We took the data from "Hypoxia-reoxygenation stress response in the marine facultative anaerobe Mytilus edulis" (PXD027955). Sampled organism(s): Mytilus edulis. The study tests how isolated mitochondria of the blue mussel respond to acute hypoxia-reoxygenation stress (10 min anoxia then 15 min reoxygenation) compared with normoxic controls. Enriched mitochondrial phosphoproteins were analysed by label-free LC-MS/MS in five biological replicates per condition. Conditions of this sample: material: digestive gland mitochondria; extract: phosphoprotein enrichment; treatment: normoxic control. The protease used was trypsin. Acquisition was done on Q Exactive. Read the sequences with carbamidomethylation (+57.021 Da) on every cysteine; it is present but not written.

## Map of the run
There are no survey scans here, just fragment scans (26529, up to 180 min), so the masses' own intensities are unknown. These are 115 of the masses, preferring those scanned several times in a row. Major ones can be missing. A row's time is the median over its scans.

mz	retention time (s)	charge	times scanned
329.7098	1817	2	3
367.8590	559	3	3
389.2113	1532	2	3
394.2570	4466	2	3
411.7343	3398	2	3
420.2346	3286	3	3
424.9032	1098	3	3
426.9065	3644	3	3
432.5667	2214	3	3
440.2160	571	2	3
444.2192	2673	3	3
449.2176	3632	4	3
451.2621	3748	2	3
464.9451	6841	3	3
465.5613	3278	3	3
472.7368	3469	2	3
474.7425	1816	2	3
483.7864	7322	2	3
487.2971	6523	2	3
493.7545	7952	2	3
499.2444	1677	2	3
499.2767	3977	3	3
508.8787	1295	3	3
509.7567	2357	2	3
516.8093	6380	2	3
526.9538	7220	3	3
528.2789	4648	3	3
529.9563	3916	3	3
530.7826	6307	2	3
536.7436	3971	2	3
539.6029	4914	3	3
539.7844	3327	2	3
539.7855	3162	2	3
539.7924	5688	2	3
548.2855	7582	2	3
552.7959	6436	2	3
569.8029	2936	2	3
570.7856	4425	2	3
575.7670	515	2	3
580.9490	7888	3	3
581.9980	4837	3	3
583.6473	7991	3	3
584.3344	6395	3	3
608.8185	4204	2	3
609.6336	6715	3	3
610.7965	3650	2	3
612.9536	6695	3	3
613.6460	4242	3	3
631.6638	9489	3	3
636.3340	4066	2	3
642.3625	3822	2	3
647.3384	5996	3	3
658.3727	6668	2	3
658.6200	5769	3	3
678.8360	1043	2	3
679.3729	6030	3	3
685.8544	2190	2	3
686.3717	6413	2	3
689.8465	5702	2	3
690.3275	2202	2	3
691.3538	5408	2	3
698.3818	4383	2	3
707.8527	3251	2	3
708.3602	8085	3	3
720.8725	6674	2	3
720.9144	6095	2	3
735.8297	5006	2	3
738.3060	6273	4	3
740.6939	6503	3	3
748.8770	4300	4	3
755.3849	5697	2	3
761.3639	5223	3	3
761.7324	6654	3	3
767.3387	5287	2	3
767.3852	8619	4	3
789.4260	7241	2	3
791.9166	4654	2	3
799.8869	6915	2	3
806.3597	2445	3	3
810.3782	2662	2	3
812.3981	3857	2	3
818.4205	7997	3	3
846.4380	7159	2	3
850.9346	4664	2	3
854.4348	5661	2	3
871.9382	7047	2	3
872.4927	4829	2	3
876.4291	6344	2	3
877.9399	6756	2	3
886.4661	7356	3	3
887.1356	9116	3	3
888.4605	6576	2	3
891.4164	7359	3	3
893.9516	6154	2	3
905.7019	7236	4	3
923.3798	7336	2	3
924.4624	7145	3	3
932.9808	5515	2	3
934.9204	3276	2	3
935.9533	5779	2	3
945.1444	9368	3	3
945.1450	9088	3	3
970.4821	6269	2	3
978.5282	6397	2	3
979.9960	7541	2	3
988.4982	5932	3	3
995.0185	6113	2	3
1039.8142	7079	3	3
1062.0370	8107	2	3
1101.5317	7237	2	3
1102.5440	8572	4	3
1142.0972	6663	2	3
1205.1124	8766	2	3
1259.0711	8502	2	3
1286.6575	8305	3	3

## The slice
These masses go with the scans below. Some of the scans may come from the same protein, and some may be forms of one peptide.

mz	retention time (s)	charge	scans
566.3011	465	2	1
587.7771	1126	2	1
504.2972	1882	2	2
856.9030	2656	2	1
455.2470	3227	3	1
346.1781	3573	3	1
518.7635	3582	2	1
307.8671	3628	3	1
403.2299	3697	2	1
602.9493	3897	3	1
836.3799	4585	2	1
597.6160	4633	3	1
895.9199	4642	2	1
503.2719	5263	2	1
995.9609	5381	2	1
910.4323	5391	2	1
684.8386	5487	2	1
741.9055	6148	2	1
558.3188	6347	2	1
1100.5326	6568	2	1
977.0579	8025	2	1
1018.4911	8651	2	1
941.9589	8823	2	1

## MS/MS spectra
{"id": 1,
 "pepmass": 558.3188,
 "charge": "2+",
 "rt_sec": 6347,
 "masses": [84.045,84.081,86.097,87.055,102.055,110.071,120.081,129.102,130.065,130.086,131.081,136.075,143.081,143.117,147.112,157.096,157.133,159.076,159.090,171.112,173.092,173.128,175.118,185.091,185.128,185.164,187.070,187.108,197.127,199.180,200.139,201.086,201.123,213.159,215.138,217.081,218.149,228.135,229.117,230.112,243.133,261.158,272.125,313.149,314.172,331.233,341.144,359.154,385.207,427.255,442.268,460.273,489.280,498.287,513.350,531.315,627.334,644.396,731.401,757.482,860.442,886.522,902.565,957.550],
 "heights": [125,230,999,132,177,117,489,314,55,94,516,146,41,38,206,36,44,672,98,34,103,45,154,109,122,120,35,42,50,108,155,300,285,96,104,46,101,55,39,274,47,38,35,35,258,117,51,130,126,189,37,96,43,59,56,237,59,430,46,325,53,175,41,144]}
Peptide: SAAEIIAELAK, very strong
From: DNAJC11 (MEDL_44053, A0A8S3TCL9)
Fragment annotation:
- y1 +K, 147.112
- y2 +A, 218.149
- y3 +L, 331.233
- y4 +E, 460.273
- y5 +A, 531.315
- y6 +I, 644.396
- y7 +I, 757.482
- y8 +E, 886.522
- y9 +A, 957.550
- b2 +SA, 159.076
- b3 +A, 230.112
- b4 +E, 359.154
- y1-18, 129.102
- y1-17, 130.086
- y2-18, 200.139
- y2-17, 201.123
- y4-18, 442.268
- b4-18, 341.144
- a2, 131.081
- int(AA), 143.081
- int(IA-28), 157.133
- int(AE-28), 173.092
- int(IA), 185.128
- int(AE), 201.086
- int(EI-28), 215.138
- int(EI), 243.133
- int(AAE), 272.125
- int(AEI), 314.172
- int(AAEI), 385.207
- int(AEII), 427.255
- Imm-E-18, 84.045
- Imm-K-17, 84.081
- Imm-L/I, 86.097
- Imm-E, 102.055

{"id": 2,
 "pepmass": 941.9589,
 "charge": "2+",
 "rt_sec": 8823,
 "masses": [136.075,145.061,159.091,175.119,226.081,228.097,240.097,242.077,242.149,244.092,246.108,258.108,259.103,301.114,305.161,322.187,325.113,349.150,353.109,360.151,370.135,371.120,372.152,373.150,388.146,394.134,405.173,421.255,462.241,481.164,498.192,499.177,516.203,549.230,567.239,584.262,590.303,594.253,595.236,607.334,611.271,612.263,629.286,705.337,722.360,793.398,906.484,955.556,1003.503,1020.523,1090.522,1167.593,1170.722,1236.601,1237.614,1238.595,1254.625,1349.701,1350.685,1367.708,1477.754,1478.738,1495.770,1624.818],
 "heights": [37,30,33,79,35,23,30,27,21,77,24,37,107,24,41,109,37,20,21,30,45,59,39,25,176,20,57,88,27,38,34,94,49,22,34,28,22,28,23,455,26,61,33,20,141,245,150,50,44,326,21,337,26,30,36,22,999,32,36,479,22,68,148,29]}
Peptide: SGNEQLSFNLADWVFR, very strong
From: Dolichyl-diphosphooligosaccharide--protein glycosyltransferase 48 kDa subunit (MEDL_40754, A0A8S3T8M1)
Fragment annotation:
- y1 +R, 175.119
- y2 +F, 322.187
- y3 +V, 421.255
- y4 +W, 607.334
- y5 +D, 722.360
- y6 +A, 793.398
- y7 +L, 906.484
- y8 +N, 1020.523
- y9 +F, 1167.593
- y10 +S, 1254.625
- y11 +L, 1367.708
- y12 +Q, 1495.770
- y13 +E, 1624.818
- b2 +SG, 145.061
- b3 +N, 259.103
- b4 +E, 388.146
- b5 +Q, 516.203
- b6 +L, 629.286
- b10, 1090.522
- y2-17, 305.161
- y4-17, 590.303
- y5-17, 705.337
- y8-17, 1003.503
- y11-18, 1349.701
- y11-17, 1350.685
- y12-18, 1477.754
- y12-17, 1478.738
- b3-17, 242.077
- b4-18, 370.135
- b4-17, 371.120
- b5-18, 498.192
- b5-17, 499.177
- b6-17, 612.263
- a4, 360.151
- int(NE-18), 226.081
- int(EQ-18), 240.097
- int(QL), 242.149
- int(NE), 244.092
- int(EQ), 258.108
- int(GNE), 301.114
- int(SFN), 349.150
- int(NEQ), 372.152
- int(ADW), 373.150
- Imm-W, 159.091

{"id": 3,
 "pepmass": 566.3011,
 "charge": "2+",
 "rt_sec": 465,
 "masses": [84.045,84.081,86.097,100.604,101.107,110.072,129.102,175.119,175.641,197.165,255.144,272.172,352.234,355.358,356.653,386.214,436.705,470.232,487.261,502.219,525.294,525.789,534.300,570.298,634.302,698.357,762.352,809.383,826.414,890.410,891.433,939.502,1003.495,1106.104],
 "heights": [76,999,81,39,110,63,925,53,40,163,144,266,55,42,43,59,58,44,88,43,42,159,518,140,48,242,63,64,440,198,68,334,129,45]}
Peptide: KLQQM(+15.99)TNPR, very strong
From: DNAJC11 (MEDL_44053, A0A8S3TCL9)
Fragment annotation:
- y1 +R, 175.119
- y2 +P, 272.172
- y3 +N, 386.214
- y4 +T, 487.261
- y5 +M(+15.99), 634.302
- y6 +Q, 762.352
- y7 +Q, 890.410
- y8 +L, 1003.495
- y2-17, 255.144
- y4-17, 470.232
- y5-64, 570.298
- y6-64, 698.357
- y7-64, 826.414
- y7-18^2, 436.705
- y8-64, 939.502
- b3-18, 352.234
- a1, 101.107
- precursor-64^2, 534.300
- Imm-Q-17, 84.045
- Imm-K-17, 84.081
- Imm-L/I, 86.097

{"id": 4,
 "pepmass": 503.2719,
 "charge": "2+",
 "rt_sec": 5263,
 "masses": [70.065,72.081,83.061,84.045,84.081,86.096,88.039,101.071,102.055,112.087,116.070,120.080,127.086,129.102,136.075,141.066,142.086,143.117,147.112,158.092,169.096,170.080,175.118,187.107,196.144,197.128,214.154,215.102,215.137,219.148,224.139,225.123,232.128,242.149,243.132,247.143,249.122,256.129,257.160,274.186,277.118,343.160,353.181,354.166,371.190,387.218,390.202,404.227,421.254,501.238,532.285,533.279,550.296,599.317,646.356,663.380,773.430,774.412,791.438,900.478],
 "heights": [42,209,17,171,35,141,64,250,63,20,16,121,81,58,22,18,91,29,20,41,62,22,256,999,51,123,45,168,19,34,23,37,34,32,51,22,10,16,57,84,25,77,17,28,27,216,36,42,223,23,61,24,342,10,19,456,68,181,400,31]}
Peptide: DVQLEFVR, very strong
From: Dolichyl-diphosphooligosaccharide--protein glycosyltransferase 48 kDa subunit (MEDL_40754, A0A8S3T8M1)
Fragment annotation:
- y1 +R, 175.118
- y2 +V, 274.186
- y3 +F, 421.254
- y4 +E, 550.296
- y5 +L, 663.380
- y6 +Q, 791.438
- b2 +DV, 215.102
- b3 +Q, 343.160
- y1-17, 158.092
- y2-17, 257.160
- y3-17, 404.227
- y4-18, 532.285
- y5-17, 646.356
- y6-18, 773.430
- y6-17, 774.412
- y6-18^2, 387.218
- a1, 88.039
- a2, 187.107
- int(QL-28), 214.154
- int(LE-28), 215.137
- int(FV-28), 219.148
- int(LE-18), 225.123
- int(QL), 242.149
- int(LE), 243.132
- int(FV), 247.143
- int(EF-28), 249.122
- int(EF), 277.118
- int(QLE-18), 353.181
- int(QLE), 371.190
- int(LEF), 390.202
- Imm-V, 72.081
- Imm-E-18, 84.045
- Imm-L/I, 86.096
- Imm-Q, 101.071
- Imm-E, 102.055
- Imm-R-17, 112.087
- Imm-F, 120.080

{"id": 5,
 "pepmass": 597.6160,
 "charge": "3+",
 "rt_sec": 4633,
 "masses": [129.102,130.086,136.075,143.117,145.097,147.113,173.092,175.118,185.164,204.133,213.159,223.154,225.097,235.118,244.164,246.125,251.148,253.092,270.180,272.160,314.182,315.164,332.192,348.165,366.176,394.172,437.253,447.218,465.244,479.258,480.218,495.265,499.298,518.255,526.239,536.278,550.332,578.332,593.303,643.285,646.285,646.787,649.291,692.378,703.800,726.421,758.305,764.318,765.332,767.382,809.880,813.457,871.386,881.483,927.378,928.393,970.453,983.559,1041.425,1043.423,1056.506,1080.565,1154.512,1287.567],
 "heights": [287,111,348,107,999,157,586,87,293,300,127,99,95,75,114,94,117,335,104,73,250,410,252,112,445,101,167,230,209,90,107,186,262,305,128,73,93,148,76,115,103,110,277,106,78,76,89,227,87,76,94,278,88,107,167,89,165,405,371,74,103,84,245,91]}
Peptide: TAVIDHLNYDMADQGK, very strong
From: Dolichyl-diphosphooligosaccharide--protein glycosyltransferase 48 kDa subunit (MEDL_40754, A0A8S3T8M1)
Fragment annotation:
- y1 +K, 147.113
- y2 +G, 204.133
- y3 +Q, 332.192
- y4 +D, 447.218
- y5 +A, 518.255
- y6 +M, 649.291
- y7 +D, 764.318
- y8 +Y, 927.378
- y9 +N, 1041.425
- y10 +L, 1154.512
- y11^2 +H, 646.285
- y12^2 +D, 703.800
- y14^2 +VI, 809.880
- b2 +TA, 173.092
- b3 +V, 272.160
- y1-18, 129.102
- y1-17, 130.086
- y3-18, 314.182
- y3-17, 315.164
- a2, 145.097
- a3, 244.164
- int(VI-28), 185.164
- int(VI), 213.159
- int(HL-28), 223.154
- int(DH-28), 225.097
- int(HL), 251.148
- int(DH), 253.092
- int(IDH), 366.176
- int(VIDH), 465.244
- int(IDHL), 479.258
- int(DHLN), 480.218
- Imm-Y, 136.075
- y11^2+i, 646.787

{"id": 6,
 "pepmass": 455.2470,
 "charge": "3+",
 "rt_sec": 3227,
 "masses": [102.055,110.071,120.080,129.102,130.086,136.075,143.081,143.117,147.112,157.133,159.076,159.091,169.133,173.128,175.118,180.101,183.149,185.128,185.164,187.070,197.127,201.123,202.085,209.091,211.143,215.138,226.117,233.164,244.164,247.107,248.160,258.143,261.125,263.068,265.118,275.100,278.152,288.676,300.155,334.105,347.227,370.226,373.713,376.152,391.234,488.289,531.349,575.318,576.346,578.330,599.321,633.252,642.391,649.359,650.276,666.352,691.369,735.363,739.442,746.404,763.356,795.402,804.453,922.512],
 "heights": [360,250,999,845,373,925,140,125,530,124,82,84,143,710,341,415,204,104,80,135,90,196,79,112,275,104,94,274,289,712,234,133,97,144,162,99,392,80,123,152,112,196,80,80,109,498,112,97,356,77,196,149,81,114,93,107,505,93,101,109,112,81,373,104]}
Peptide: LM(+15.99)DALIDSSVKR, strong
From: ABCG8 (MEDL_32609, A0A8S3SLC7)
Fragment annotation:
- y1 +R, 175.118
- y5, 576.346
- y5^2, 288.676
- y6 +D, 691.369
- y7 +I, 804.453
- b2 +LM(+15.99), 261.125
- b3 +D, 376.152
- b2-64, 197.127

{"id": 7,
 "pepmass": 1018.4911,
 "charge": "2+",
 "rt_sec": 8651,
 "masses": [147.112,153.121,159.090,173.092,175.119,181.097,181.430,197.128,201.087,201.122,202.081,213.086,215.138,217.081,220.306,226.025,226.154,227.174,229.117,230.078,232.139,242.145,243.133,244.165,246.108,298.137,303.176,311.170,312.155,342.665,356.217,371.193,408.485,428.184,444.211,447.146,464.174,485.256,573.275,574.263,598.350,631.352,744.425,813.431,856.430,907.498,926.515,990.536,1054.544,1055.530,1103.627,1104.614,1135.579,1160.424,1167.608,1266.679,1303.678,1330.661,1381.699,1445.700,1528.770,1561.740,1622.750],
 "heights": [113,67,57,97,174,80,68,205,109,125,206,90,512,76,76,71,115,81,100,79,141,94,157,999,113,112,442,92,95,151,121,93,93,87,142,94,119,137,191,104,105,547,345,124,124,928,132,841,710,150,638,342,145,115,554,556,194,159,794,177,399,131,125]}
Peptide: EISNFDYLM(+15.99)YLNTIAGR, very strong
From: NBEA (MEDL_22184, A0A8S3RF46)
Fragment annotation:
- y1 +R, 175.119
- y2 +G, 232.139
- y3 +A, 303.176
- y6 +NTI, 631.352
- y7 +L, 744.425
- y8 +Y, 907.498
- y9 +M(+15.99), 1054.544
- y10 +L, 1167.608
- y11 +Y, 1330.661
- y12 +D, 1445.700
- b2 +EI, 243.133
- b4 +SN, 444.211
- y9-64, 990.536
- y11-64, 1266.679
- y12-64, 1381.699
- y13-64, 1528.770
- b3-18, 312.155
- b5-18, 573.275
- a2, 215.138
- int(SNFD), 464.174

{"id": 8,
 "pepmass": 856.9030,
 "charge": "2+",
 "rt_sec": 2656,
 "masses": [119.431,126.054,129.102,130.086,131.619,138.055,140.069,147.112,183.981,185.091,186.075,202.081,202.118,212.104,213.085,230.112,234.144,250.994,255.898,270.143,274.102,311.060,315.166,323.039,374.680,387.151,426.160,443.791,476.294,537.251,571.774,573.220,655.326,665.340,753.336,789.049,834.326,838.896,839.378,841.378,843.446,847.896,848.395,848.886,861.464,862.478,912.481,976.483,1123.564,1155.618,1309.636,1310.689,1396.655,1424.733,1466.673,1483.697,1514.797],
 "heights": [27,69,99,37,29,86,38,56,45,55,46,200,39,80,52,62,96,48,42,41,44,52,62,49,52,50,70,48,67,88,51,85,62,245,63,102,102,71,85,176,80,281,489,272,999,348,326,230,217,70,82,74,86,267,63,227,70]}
Peptide: QTSSGEFDPVKDSTSK, very strong
From: Uncharacterized protein (MEDL_40731, A0A8S3T1X5)
Fragment annotation:
- y1 +K, 147.112
- y2 +S, 234.144
- y5 +DST, 537.251
- y6 +K, 665.340
- y8 +PV, 861.464
- y9 +D, 976.483
- y10 +F, 1123.564
- y12 +GE, 1309.636
- y12^2, 655.326
- y13 +S, 1396.655
- y14 +S, 1483.697
- b2 +QT, 230.112
- y1-18, 129.102
- y1-17, 130.086
- y8-18, 843.446
- y14-17, 1466.673
- b2-18, 212.104
- b2-17, 213.085
- b4-17, 387.151
- b6-17, 573.220
- b8-18, 834.326
- a2, 202.118
- precursor-18^2, 847.896
- precursor-17^2, 848.395
- int(SGE), 274.102

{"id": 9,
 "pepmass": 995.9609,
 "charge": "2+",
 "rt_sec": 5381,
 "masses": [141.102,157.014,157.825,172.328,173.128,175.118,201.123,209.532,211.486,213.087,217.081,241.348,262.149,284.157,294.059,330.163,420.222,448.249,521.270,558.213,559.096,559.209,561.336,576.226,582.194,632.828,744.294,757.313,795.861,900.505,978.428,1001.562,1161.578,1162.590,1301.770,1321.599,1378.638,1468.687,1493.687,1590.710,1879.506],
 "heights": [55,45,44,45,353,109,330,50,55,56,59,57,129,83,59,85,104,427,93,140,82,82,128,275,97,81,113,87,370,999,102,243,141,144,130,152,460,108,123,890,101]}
Peptide: SLEAPDGCCTPEIISVSR, very strong
From: NBEA (MEDL_22184, A0A8S3RF46)
Fragment annotation:
- y1 +R, 175.118
- y2 +S, 262.149
- y4 +SV, 448.249
- y5 +I, 561.336
- y8 +PEI, 900.505
- y9 +T, 1001.562
- y10 +C, 1161.578
- y11 +C, 1321.599
- y12 +G, 1378.638
- y13 +D, 1493.687
- y14 +P, 1590.710
- y14^2, 795.861
- b2 +SL, 201.123
- b3 +E, 330.163
- a2, 173.128
- int(PD), 213.087
- y10+i, 1162.590

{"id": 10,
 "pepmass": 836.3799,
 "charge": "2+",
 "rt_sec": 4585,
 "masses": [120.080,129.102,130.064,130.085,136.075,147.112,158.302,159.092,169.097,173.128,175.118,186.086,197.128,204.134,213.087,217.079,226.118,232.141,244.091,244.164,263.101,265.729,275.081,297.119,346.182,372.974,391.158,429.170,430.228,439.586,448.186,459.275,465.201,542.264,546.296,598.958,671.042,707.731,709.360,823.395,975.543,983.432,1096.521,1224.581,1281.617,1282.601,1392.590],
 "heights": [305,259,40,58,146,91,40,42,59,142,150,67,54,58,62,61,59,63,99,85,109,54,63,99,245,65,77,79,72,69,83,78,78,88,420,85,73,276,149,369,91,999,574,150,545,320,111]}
Peptide: FDQGQICNYSINGR, very strong
From: NBEA (MEDL_22184, A0A8S3RF46)
Fragment annotation:
- y1 +R, 175.118
- y2 +G, 232.141
- y3 +N, 346.182
- y4 +I, 459.275
- y5 +S, 546.296
- y6 +Y, 709.360
- y7 +N, 823.395
- y8 +C, 983.432
- y9 +I, 1096.521
- y10 +Q, 1224.581
- y11 +G, 1281.617
- b2 +FD, 263.101
- b3 +Q, 391.158
- b4 +G, 448.186
- int(QG), 186.086
- int(DQ), 244.091
- int(CN), 275.081
- int(DQGQ), 429.170
- Imm-F, 120.080
- Imm-Y, 136.075

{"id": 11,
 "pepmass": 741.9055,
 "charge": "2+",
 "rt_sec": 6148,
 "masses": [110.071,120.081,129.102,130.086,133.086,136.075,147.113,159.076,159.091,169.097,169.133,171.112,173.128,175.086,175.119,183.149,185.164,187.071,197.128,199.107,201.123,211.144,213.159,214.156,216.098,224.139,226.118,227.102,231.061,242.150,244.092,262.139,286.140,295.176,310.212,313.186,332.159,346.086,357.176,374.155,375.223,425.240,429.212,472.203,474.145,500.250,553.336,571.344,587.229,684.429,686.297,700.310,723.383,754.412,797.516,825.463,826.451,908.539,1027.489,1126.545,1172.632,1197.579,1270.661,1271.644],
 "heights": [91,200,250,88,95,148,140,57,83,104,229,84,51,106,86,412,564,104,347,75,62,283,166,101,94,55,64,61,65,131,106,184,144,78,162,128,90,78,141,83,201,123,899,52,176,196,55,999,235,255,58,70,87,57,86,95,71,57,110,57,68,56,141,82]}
Peptide: LVDDDQIIPVIDK, very strong
From: NAD(P)H oxidoreductase RTN4IP1, mitochondrial (MEDL_58556, A0A8S3UJP3)
Fragment annotation:
- y1 +K, 147.113
- y2 +D, 262.139
- y3 +I, 375.223
- y5 +PV, 571.344
- y6 +I, 684.429
- y7 +I, 797.516
- y11, 1270.661
- b2 +LV, 213.159
- b6, 686.297
- y1-18, 129.102
- y1-17, 130.086
- y5-18, 553.336
- y8-17, 908.539
- a2, 185.164
- int(IPV), 310.212
- int(DDD), 346.086
- int(DQI), 357.176
- int(PVID), 425.240
- int(DDQI), 472.203
- int(DDDQ), 474.145

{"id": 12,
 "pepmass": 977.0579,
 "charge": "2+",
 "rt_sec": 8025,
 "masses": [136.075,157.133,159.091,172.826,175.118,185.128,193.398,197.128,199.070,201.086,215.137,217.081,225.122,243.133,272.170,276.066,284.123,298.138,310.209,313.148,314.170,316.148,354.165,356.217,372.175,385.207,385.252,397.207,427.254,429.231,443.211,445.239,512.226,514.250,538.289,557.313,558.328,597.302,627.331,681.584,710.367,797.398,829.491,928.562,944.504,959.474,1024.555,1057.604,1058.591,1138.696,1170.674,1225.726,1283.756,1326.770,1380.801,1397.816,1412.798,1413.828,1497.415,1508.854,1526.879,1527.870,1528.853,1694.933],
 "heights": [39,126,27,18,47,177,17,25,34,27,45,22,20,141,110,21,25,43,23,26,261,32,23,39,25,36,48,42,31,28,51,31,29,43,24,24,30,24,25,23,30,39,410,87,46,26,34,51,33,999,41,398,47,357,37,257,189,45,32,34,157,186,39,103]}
Peptide: ALELEATSPIVPFTVIPR, very strong
From: TTC7 (MEDL_64937, A0A8S3VAK3)
Fragment annotation:
- y1 +R, 175.118
- y2 +P, 272.170
- y3 +I, 385.252
- y7, 829.491
- y8 +V, 928.562
- y10 +PI, 1138.696
- y11 +S, 1225.726
- y12 +T, 1326.770
- y13 +A, 1397.816
- b2 +AL, 185.128
- b3 +E, 314.170
- b4 +L, 427.254
- b6 +EA, 627.331
- y14-18, 1508.854
- b5-18, 538.289
- b7-18, 710.367
- b8-18, 797.398
- a2, 157.133
- int(VP), 197.128
- int(EA), 201.086
- int(LE-28), 215.137
- int(LE-18), 225.122
- int(LE), 243.133
- int(PIV), 310.209
- int(ELE-18), 354.165
- int(LEL), 356.217
- int(ELE), 372.175
- int(ELEA), 443.211
- int(PFTVI), 558.328

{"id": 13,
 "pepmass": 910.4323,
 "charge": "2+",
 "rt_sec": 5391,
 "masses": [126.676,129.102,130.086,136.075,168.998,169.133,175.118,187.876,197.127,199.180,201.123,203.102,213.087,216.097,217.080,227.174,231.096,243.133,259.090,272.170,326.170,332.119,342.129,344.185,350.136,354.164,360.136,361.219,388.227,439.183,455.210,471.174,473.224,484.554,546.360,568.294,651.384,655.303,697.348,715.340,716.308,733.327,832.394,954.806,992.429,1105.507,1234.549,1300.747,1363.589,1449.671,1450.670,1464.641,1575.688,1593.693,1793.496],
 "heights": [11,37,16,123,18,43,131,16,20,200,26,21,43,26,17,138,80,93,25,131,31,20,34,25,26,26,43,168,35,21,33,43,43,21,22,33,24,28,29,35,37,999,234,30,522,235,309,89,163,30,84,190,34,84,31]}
Peptide: ILETEELCVPCDSVR, very strong
From: THD domain-containing protein (MEDL_16828, A0A8S3QZT2)
Fragment annotation:
- y1 +R, 175.118
- y3 +SV, 361.219
- y6 +PCD, 733.327
- y7 +V, 832.394
- y8 +C, 992.429
- y9 +L, 1105.507
- y10 +E, 1234.549
- y11 +E, 1363.589
- y12 +T, 1464.641
- y13 +E, 1593.693
- b2 +IL, 227.174
- b5-18, 568.294
- a2, 199.180
- int(VP-28), 169.133
- int(VP), 197.127
- int(ET-28), 203.102
- int(ET-18), 213.087
- int(ET), 231.096
- int(LE), 243.133
- int(EE), 259.090
- int(ETE-18), 342.129
- int(ETE), 360.136
- int(LETE), 473.224

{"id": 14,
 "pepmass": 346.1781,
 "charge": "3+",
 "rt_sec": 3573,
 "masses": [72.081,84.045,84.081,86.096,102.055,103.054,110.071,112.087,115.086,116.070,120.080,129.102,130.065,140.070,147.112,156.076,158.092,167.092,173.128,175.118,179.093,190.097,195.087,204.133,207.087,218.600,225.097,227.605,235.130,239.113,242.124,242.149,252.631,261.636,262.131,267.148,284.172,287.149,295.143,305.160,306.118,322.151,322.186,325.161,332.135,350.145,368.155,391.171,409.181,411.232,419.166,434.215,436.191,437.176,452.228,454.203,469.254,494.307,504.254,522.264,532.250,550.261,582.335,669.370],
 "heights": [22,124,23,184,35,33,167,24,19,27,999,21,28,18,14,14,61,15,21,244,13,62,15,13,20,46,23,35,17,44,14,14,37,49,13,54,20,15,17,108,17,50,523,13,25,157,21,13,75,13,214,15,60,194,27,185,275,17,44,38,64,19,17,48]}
Peptide: ETHSIFFR, very strong
From: Dolichyl-diphosphooligosaccharide--protein glycosyltransferase 48 kDa subunit (MEDL_40754, A0A8S3T8M1)
Fragment annotation:
- y1 +R, 175.118
- y2 +F, 322.186
- y3 +F, 469.254
- y3^2, 235.130
- y4 +I, 582.335
- y5 +S, 669.370
- b3 +ETH, 368.155
- y1-17, 158.092
- y2-17, 305.160
- y3-17, 452.228
- b3-18, 350.145
- b4-18, 437.176
- b5-18, 550.261
- a1, 102.055
- int(HS-18), 207.087
- int(HS), 225.097
- int(TH), 239.113
- int(FF-28), 267.148
- int(FF), 295.143
- Imm-E-18, 84.045
- Imm-L/I, 86.096
- Imm-H, 110.071
- Imm-R-17, 112.087
- Imm-F, 120.080

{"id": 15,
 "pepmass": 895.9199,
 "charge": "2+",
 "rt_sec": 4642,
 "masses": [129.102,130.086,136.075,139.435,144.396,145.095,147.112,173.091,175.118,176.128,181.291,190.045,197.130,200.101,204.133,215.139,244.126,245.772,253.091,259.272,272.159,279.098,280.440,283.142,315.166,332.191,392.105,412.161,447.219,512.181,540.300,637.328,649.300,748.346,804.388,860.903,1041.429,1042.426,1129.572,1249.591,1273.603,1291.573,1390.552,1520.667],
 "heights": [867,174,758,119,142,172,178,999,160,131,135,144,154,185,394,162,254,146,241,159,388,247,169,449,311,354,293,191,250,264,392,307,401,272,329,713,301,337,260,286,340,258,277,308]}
The same neutral mass as scan 5, at another charge and at about the same time. The peaks in common include that scan's b2, b3, y1, y2, y3, y4, y6 and y9.
Peptide: TAVIDHLNYDMADQGK, very strong
From: Dolichyl-diphosphooligosaccharide--protein glycosyltransferase 48 kDa subunit (MEDL_40754, A0A8S3T8M1)
Fragment annotation:
- y1 +K, 147.112
- y2 +G, 204.133
- y3 +Q, 332.191
- y4 +D, 447.219
- y6 +MA, 649.300
- y9 +NYD, 1041.429
- y11 +HL, 1291.573
- b2 +TA, 173.091
- b3 +V, 272.159
- b6 +IDH, 637.328
- y1-18, 129.102
- y1-17, 130.086
- y3-17, 315.166
- a2, 145.095
- int(DH), 253.091
- int(YD), 279.098
- Imm-Y, 136.075
- y9+i, 1042.426

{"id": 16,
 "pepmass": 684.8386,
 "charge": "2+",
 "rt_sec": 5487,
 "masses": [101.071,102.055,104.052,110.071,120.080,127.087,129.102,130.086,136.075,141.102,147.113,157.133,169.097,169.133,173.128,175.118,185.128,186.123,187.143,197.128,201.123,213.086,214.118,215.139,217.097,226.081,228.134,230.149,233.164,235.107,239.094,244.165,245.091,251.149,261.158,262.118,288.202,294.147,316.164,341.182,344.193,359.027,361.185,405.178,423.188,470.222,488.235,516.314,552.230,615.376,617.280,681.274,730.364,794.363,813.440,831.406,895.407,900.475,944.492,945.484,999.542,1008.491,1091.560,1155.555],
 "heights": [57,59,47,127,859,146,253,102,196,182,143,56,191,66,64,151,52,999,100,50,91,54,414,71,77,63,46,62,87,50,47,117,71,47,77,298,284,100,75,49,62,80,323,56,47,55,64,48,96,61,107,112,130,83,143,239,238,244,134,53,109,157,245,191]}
Peptide: NVFLTLEEEM(+15.99)K, very strong
From: ABCG8 (MEDL_32609, A0A8S3SLC7)
Fragment annotation:
- y1 +K, 147.113
- y2 +M(+15.99), 294.147
- y3 +E, 423.188
- y4 +E, 552.230
- y5 +E, 681.274
- y6 +L, 794.363
- y7 +T, 895.407
- y8 +L, 1008.491
- y9 +F, 1155.555
- b2 +NV, 214.118
- b3 +F, 361.185
- y1-18, 129.102
- y1-17, 130.086
- y2-64, 230.149
- y3-18, 405.178
- y4-64, 488.235
- y5-64, 617.280
- y6-64, 730.364
- y7-64, 831.406
- y8-64, 944.492
- y9-64, 1091.560
- a2, 186.123
- int(LT-28), 187.143
- int(LT-18), 197.128
- int(LT), 215.139
- int(FL-28), 233.164
- int(FL), 261.158
- Imm-E, 102.055
- Imm-M, 104.052
- Imm-F, 120.080

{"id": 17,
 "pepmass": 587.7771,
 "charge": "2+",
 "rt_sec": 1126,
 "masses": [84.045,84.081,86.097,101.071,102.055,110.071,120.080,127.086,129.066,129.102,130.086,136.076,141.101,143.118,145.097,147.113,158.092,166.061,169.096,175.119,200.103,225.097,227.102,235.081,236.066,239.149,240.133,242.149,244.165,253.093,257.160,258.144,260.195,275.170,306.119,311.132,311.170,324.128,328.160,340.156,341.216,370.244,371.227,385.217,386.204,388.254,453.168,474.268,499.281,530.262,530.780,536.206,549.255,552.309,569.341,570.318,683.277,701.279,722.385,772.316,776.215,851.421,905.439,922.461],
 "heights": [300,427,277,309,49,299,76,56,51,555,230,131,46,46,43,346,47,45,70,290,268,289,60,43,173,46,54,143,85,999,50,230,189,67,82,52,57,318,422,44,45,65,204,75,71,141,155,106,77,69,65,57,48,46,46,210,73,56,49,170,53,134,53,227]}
Peptide: DHAETFAQQK, very strong
From: DNAJC11 (MEDL_44053, A0A8S3TCL9)
Fragment annotation:
- y1 +K, 147.113
- y2 +Q, 275.170
- y4 +AQ, 474.268
- y5^2 +F, 311.170
- y6 +T, 722.385
- y7 +E, 851.421
- y8 +A, 922.461
- y9^2 +H, 530.262
- b2 +DH, 253.093
- b3 +A, 324.128
- b4 +E, 453.168
- b6 +TF, 701.279
- b7 +A, 772.316
- y1-18, 129.102
- y1-17, 130.086
- y2-18, 257.160
- y2-17, 258.144
- y3-18, 385.217
- y3-17, 386.204
- y8-17, 905.439
- b2-18, 235.081
- b3-18, 306.119
- b5-18, 536.206
- b6-18, 683.277
- a2, 225.097
- int(AQ), 200.103
- int(AQQ), 328.160
- Imm-E-18, 84.045
- Imm-K-17, 84.081
- Imm-Q, 101.071
- Imm-E, 102.055
- Imm-H, 110.071
- Imm-F, 120.080

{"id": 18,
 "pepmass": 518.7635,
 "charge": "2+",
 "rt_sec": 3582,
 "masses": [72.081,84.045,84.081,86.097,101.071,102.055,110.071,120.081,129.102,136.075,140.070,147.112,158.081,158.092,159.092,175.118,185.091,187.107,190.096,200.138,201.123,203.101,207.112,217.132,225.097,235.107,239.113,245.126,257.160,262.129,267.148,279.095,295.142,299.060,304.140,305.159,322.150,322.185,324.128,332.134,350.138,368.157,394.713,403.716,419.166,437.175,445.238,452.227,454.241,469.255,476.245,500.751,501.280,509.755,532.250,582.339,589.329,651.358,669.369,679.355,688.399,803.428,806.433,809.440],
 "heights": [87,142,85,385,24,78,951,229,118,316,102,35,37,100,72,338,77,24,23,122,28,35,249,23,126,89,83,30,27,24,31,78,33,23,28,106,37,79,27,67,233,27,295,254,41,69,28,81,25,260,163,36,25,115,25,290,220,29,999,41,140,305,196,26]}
The same neutral mass as scan 14, in a different charge state and at about the same time. Shared peaks include that scan's b3, y1, y2, y3, y4 and y5.
Peptide: ETHSIFFR, very strong
From: Dolichyl-diphosphooligosaccharide--protein glycosyltransferase 48 kDa subunit (MEDL_40754, A0A8S3T8M1)
Fragment annotation:
- y1 +R, 175.118
- y2 +F, 322.185
- y3 +F, 469.255
- y4 +I, 582.339
- y5 +S, 669.369
- y6 +H, 806.433
- y6^2, 403.716
- y7^2 +T, 454.241
- b3 +ETH, 368.157
- y1-17, 158.092
- y2-17, 305.159
- y3-17, 452.227
- y5-18, 651.358
- y6-18^2, 394.713
- y7-18^2, 445.238
- b4-18, 437.175
- a1, 102.055
- a2, 203.101
- precursor-18^2, 509.755
- int(SI), 201.123
- int(HS), 225.097
- int(TH), 239.113
- int(FF-28), 267.148
- int(FF), 295.142
- Imm-E-18, 84.045
- Imm-L/I, 86.097
- Imm-H, 110.071
- Imm-F, 120.081

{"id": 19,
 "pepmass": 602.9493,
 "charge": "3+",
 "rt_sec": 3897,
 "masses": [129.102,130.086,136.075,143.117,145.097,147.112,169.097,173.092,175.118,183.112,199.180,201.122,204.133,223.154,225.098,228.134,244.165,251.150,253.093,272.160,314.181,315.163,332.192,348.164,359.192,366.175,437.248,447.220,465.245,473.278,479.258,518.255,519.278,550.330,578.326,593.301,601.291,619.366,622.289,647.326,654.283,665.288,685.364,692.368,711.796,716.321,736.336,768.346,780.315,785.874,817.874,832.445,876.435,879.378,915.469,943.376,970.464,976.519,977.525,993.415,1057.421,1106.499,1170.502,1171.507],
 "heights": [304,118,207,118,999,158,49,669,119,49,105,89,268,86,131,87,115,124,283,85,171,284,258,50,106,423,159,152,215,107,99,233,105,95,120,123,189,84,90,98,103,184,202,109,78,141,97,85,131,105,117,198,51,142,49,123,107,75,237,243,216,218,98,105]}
Against scan 5, this peptide measures about 16.00 Da heavier. The peaks in common include scan 5's b2, b3, y1, y2, y3, y4 and y5. Shifted by that mass: scan 5's y6 to 665.288, y7 to 780.315, y8 to 943.376, y9 to 1057.421, y10 to 1170.502.
Peptide: TAVIDHLNYDM(+15.99)ADQGK, very strong
From: Dolichyl-diphosphooligosaccharide--protein glycosyltransferase 48 kDa subunit (MEDL_40754, A0A8S3T8M1)
Fragment annotation:
- y1 +K, 147.112
- y2 +G, 204.133
- y3 +Q, 332.192
- y4 +D, 447.220
- y5 +A, 518.255
- y6 +M(+15.99), 665.288
- y7 +D, 780.315
- y8 +Y, 943.376
- y9 +N, 1057.421
- y10 +L, 1170.502
- y11^2 +H, 654.283
- y12^2 +D, 711.796
- y13^2 +I, 768.346
- y14^2 +V, 817.874
- b2 +TA, 173.092
- b3 +V, 272.160
- y1-18, 129.102
- y1-17, 130.086
- y3-18, 314.181
- y3-17, 315.163
- y6-64, 601.291
- y7-64, 716.321
- y8-64, 879.378
- y10-64, 1106.499
- y11-64^2, 622.289
- y13-64^2, 736.336
- y14-64^2, 785.874
- a2, 145.097
- a3, 244.165
- int(HL-28), 223.154
- int(DH-28), 225.098
- int(LN), 228.134
- int(HL), 251.150
- int(DH), 253.093
- int(IDH), 366.175
- int(VIDH), 465.245
- int(IDHL), 479.258
- Imm-Y, 136.075
- y10+i, 1171.507

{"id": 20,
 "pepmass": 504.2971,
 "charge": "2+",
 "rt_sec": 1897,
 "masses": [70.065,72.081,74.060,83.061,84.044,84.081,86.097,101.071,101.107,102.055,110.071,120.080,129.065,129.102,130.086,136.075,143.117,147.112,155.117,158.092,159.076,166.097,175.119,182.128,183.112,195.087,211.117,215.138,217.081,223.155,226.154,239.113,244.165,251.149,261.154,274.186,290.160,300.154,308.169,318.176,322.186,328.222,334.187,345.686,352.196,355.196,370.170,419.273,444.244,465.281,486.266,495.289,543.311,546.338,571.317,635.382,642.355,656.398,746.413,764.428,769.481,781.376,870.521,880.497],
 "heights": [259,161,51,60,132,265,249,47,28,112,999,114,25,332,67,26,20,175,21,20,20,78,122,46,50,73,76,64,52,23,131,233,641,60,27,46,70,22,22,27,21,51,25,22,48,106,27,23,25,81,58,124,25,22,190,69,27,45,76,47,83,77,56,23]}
Peptide: HTLIVAEPK, very strong
From: Dolichyl-diphosphooligosaccharide--protein glycosyltransferase 48 kDa subunit (MEDL_40754, A0A8S3T8M1)
Fragment annotation:
- y1 +K, 147.112
- y2 +P, 244.165
- y4 +AE, 444.244
- y5 +V, 543.311
- y6 +I, 656.398
- y7 +L, 769.481
- y8 +T, 870.521
- b2 +HT, 239.113
- b3 +L, 352.196
- b4 +I, 465.281
- b6 +VA, 635.382
- b7 +E, 764.428
- y1-18, 129.102
- y1-17, 130.086
- y2-18, 226.154
- y3-18, 355.196
- b3-18, 334.187
- b5-18, 546.338
- b7-18, 746.413
- a2, 211.117
- precursor-18^2, 495.289
- int(TL), 215.138
- int(VAE), 300.154
- int(TLI), 328.222
- Imm-P, 70.065
- Imm-V, 72.081
- Imm-T, 74.060
- Imm-E-18, 84.044
- Imm-K-17, 84.081
- Imm-L/I, 86.097
- Imm-K, 101.107
- Imm-E, 102.055
- Imm-H, 110.071

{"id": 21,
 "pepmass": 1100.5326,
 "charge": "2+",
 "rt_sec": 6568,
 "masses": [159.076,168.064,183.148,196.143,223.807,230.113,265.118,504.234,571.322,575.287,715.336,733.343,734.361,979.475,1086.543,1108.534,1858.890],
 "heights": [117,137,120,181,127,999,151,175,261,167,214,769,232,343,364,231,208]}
Peptide: TQLGEGETYLQFVTQQDNK selected as M+1, strong
From: TTC7 (MEDL_64937, A0A8S3VAK3)
Fragment annotation:
- y4, 504.234
- y6 +TQ, 733.343
- y8 +FV, 979.475
- b2 +TQ, 230.113
- b7, 715.336
- y12-17^2, 734.361
- int(TY), 265.118

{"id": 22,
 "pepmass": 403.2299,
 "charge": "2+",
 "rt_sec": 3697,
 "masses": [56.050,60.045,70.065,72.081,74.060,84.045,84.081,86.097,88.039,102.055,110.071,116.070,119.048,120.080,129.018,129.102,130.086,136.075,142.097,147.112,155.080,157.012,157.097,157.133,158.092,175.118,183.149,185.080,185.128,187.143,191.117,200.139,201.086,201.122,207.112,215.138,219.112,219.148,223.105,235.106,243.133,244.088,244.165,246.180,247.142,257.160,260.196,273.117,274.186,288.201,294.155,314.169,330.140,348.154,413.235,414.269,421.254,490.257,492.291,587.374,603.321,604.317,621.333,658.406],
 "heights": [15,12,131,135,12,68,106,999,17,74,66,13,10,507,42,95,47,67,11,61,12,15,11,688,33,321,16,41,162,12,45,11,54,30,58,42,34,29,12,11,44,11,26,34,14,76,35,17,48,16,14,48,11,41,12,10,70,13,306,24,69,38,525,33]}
Peptide: ALEAFVR, very strong
From: TTC7 (MEDL_64937, A0A8S3VAK3)
Fragment annotation:
- y1 +R, 175.118
- y2 +V, 274.186
- y3 +F, 421.254
- y4 +A, 492.291
- y5 +E, 621.333
- b2 +AL, 185.128
- b3 +E, 314.169
- y1-17, 158.092
- y2-17, 257.160
- y5-18, 603.321
- a2, 157.133
- int(AF-28), 191.117
- int(EA), 201.086
- int(LE-28), 215.138
- int(AF), 219.112
- int(FV-28), 219.148
- int(LE), 243.133
- int(FV), 247.142
- int(EAF), 348.154
- Imm-V, 72.081
- Imm-E-18, 84.045
- Imm-L/I, 86.097
- Imm-E, 102.055
- Imm-F, 120.080

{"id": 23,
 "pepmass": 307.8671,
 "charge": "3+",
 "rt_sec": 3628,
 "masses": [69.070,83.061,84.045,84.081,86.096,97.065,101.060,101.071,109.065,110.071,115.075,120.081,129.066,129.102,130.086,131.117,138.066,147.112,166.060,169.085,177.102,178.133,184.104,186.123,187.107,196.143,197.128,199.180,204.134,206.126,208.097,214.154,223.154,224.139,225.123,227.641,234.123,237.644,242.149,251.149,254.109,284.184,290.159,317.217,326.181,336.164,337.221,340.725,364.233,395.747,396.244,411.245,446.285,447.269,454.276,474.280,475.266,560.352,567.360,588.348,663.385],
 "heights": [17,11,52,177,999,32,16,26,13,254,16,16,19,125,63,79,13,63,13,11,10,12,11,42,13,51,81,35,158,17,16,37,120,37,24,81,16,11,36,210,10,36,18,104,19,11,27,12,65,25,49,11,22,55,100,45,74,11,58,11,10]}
Peptide: LQLLHIGK, very strong
From: ABCG8 (MEDL_32609, A0A8S3SLC7)
Fragment annotation:
- y1 +K, 147.112
- y2 +G, 204.134
- y3 +I, 317.217
- y4 +H, 454.276
- y4^2, 227.641
- y5 +L, 567.360
- y5^2, 284.184
- y6^2 +L, 340.725
- b2 +LQ, 242.149
- y1-18, 129.102
- y1-17, 130.086
- y2-18, 186.123
- y2-17, 187.107
- y7-17^2, 396.244
- b2-18, 224.139
- b2-17, 225.123
- b3-18, 337.221
- b5-17, 588.348
- a2, 214.154
- int(LH-28), 223.154
- int(LH), 251.149
- int(LLH), 364.233
- Imm-Q-17, 84.045
- Imm-K-17, 84.081
- Imm-L/I, 86.096
- Imm-Q, 101.071
- Imm-H, 110.071

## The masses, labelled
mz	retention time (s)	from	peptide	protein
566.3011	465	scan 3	KLQQM(+15.99)TNPR	DNAJC11 (A0A8S3TCL9)
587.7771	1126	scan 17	DHAETFAQQK	DNAJC11 (A0A8S3TCL9)
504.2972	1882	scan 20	HTLIVAEPK	Dolichyl-diphosphooligosaccharide--protein glycosyltransferase 48 kDa subunit (A0A8S3T8M1)
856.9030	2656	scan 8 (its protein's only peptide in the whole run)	QTSSGEFDPVKDSTSK	Uncharacterized protein (A0A8S3T1X5) (rests on one peptide)
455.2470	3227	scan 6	LM(+15.99)DALIDSSVKR	ABCG8 (A0A8S3SLC7)
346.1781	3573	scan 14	ETHSIFFR	Dolichyl-diphosphooligosaccharide--protein glycosyltransferase 48 kDa subunit (A0A8S3T8M1)
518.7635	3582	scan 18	ETHSIFFR	Dolichyl-diphosphooligosaccharide--protein glycosyltransferase 48 kDa subunit (A0A8S3T8M1)
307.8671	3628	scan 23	LQLLHIGK	ABCG8 (A0A8S3SLC7)
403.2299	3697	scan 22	ALEAFVR	TTC7 (A0A8S3VAK3)
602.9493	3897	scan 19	TAVIDHLNYDM(+15.99)ADQGK	Dolichyl-diphosphooligosaccharide--protein glycosyltransferase 48 kDa subunit (A0A8S3T8M1)
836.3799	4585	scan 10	FDQGQICNYSINGR	NBEA (A0A8S3RF46)
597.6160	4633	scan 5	TAVIDHLNYDMADQGK	Dolichyl-diphosphooligosaccharide--protein glycosyltransferase 48 kDa subunit (A0A8S3T8M1)
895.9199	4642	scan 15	TAVIDHLNYDMADQGK	Dolichyl-diphosphooligosaccharide--protein glycosyltransferase 48 kDa subunit (A0A8S3T8M1)
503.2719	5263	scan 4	DVQLEFVR	Dolichyl-diphosphooligosaccharide--protein glycosyltransferase 48 kDa subunit (A0A8S3T8M1)
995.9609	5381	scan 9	SLEAPDGCCTPEIISVSR	NBEA (A0A8S3RF46)
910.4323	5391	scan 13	ILETEELCVPCDSVR	THD domain-containing protein (A0A8S3QZT2)
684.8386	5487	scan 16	NVFLTLEEEM(+15.99)K	ABCG8 (A0A8S3SLC7)
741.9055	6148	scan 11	LVDDDQIIPVIDK	NAD(P)H oxidoreductase RTN4IP1, mitochondrial (A0A8S3UJP3)
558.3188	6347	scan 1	SAAEIIAELAK	DNAJC11 (A0A8S3TCL9)
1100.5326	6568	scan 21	TQLGEGETYLQFVTQQDNK selected as M+1	TTC7 (A0A8S3VAK3)
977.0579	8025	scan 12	ALELEATSPIVPFTVIPR	TTC7 (A0A8S3VAK3)
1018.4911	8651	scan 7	EISNFDYLM(+15.99)YLNTIAGR	NBEA (A0A8S3RF46)
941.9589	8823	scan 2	SGNEQLSFNLADWVFR	Dolichyl-diphosphooligosaccharide--protein glycosyltransferase 48 kDa subunit (A0A8S3T8M1)

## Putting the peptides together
- Scans 1, 3 and 17: 3 peptides of DNAJC11 (MEDL_44053, A0A8S3TCL9). These scans cover residues 99-109, 115-123 and 422-431 of its 542 residues.
- Scans 2, 4, 5, 14, 15, 18, 19 and 20: 5 peptides of Dolichyl-diphosphooligosaccharide--protein glycosyltransferase 48 kDa subunit (MEDL_40754, A0A8S3T8M1). These scans cover residues 38-45, 134-158, 265-280 and 331-338 of its 437 residues.
- Scans 6, 16 and 23: 3 peptides of ABCG8 (MEDL_32609, A0A8S3SLC7). These scans cover residues 763-773, 854-861 and 1363-1374 of its 1398 residues.
- Scans 7, 9 and 10: 3 peptides of NBEA (MEDL_22184, A0A8S3RF46). These scans cover residues 63-79, 585-602 and 610-623 of its 715 residues.
- Scans 12, 21 and 22: 3 peptides of TTC7 (MEDL_64937, A0A8S3VAK3). These scans cover residues 72-90, 450-456 and 779-796 of its 799 residues.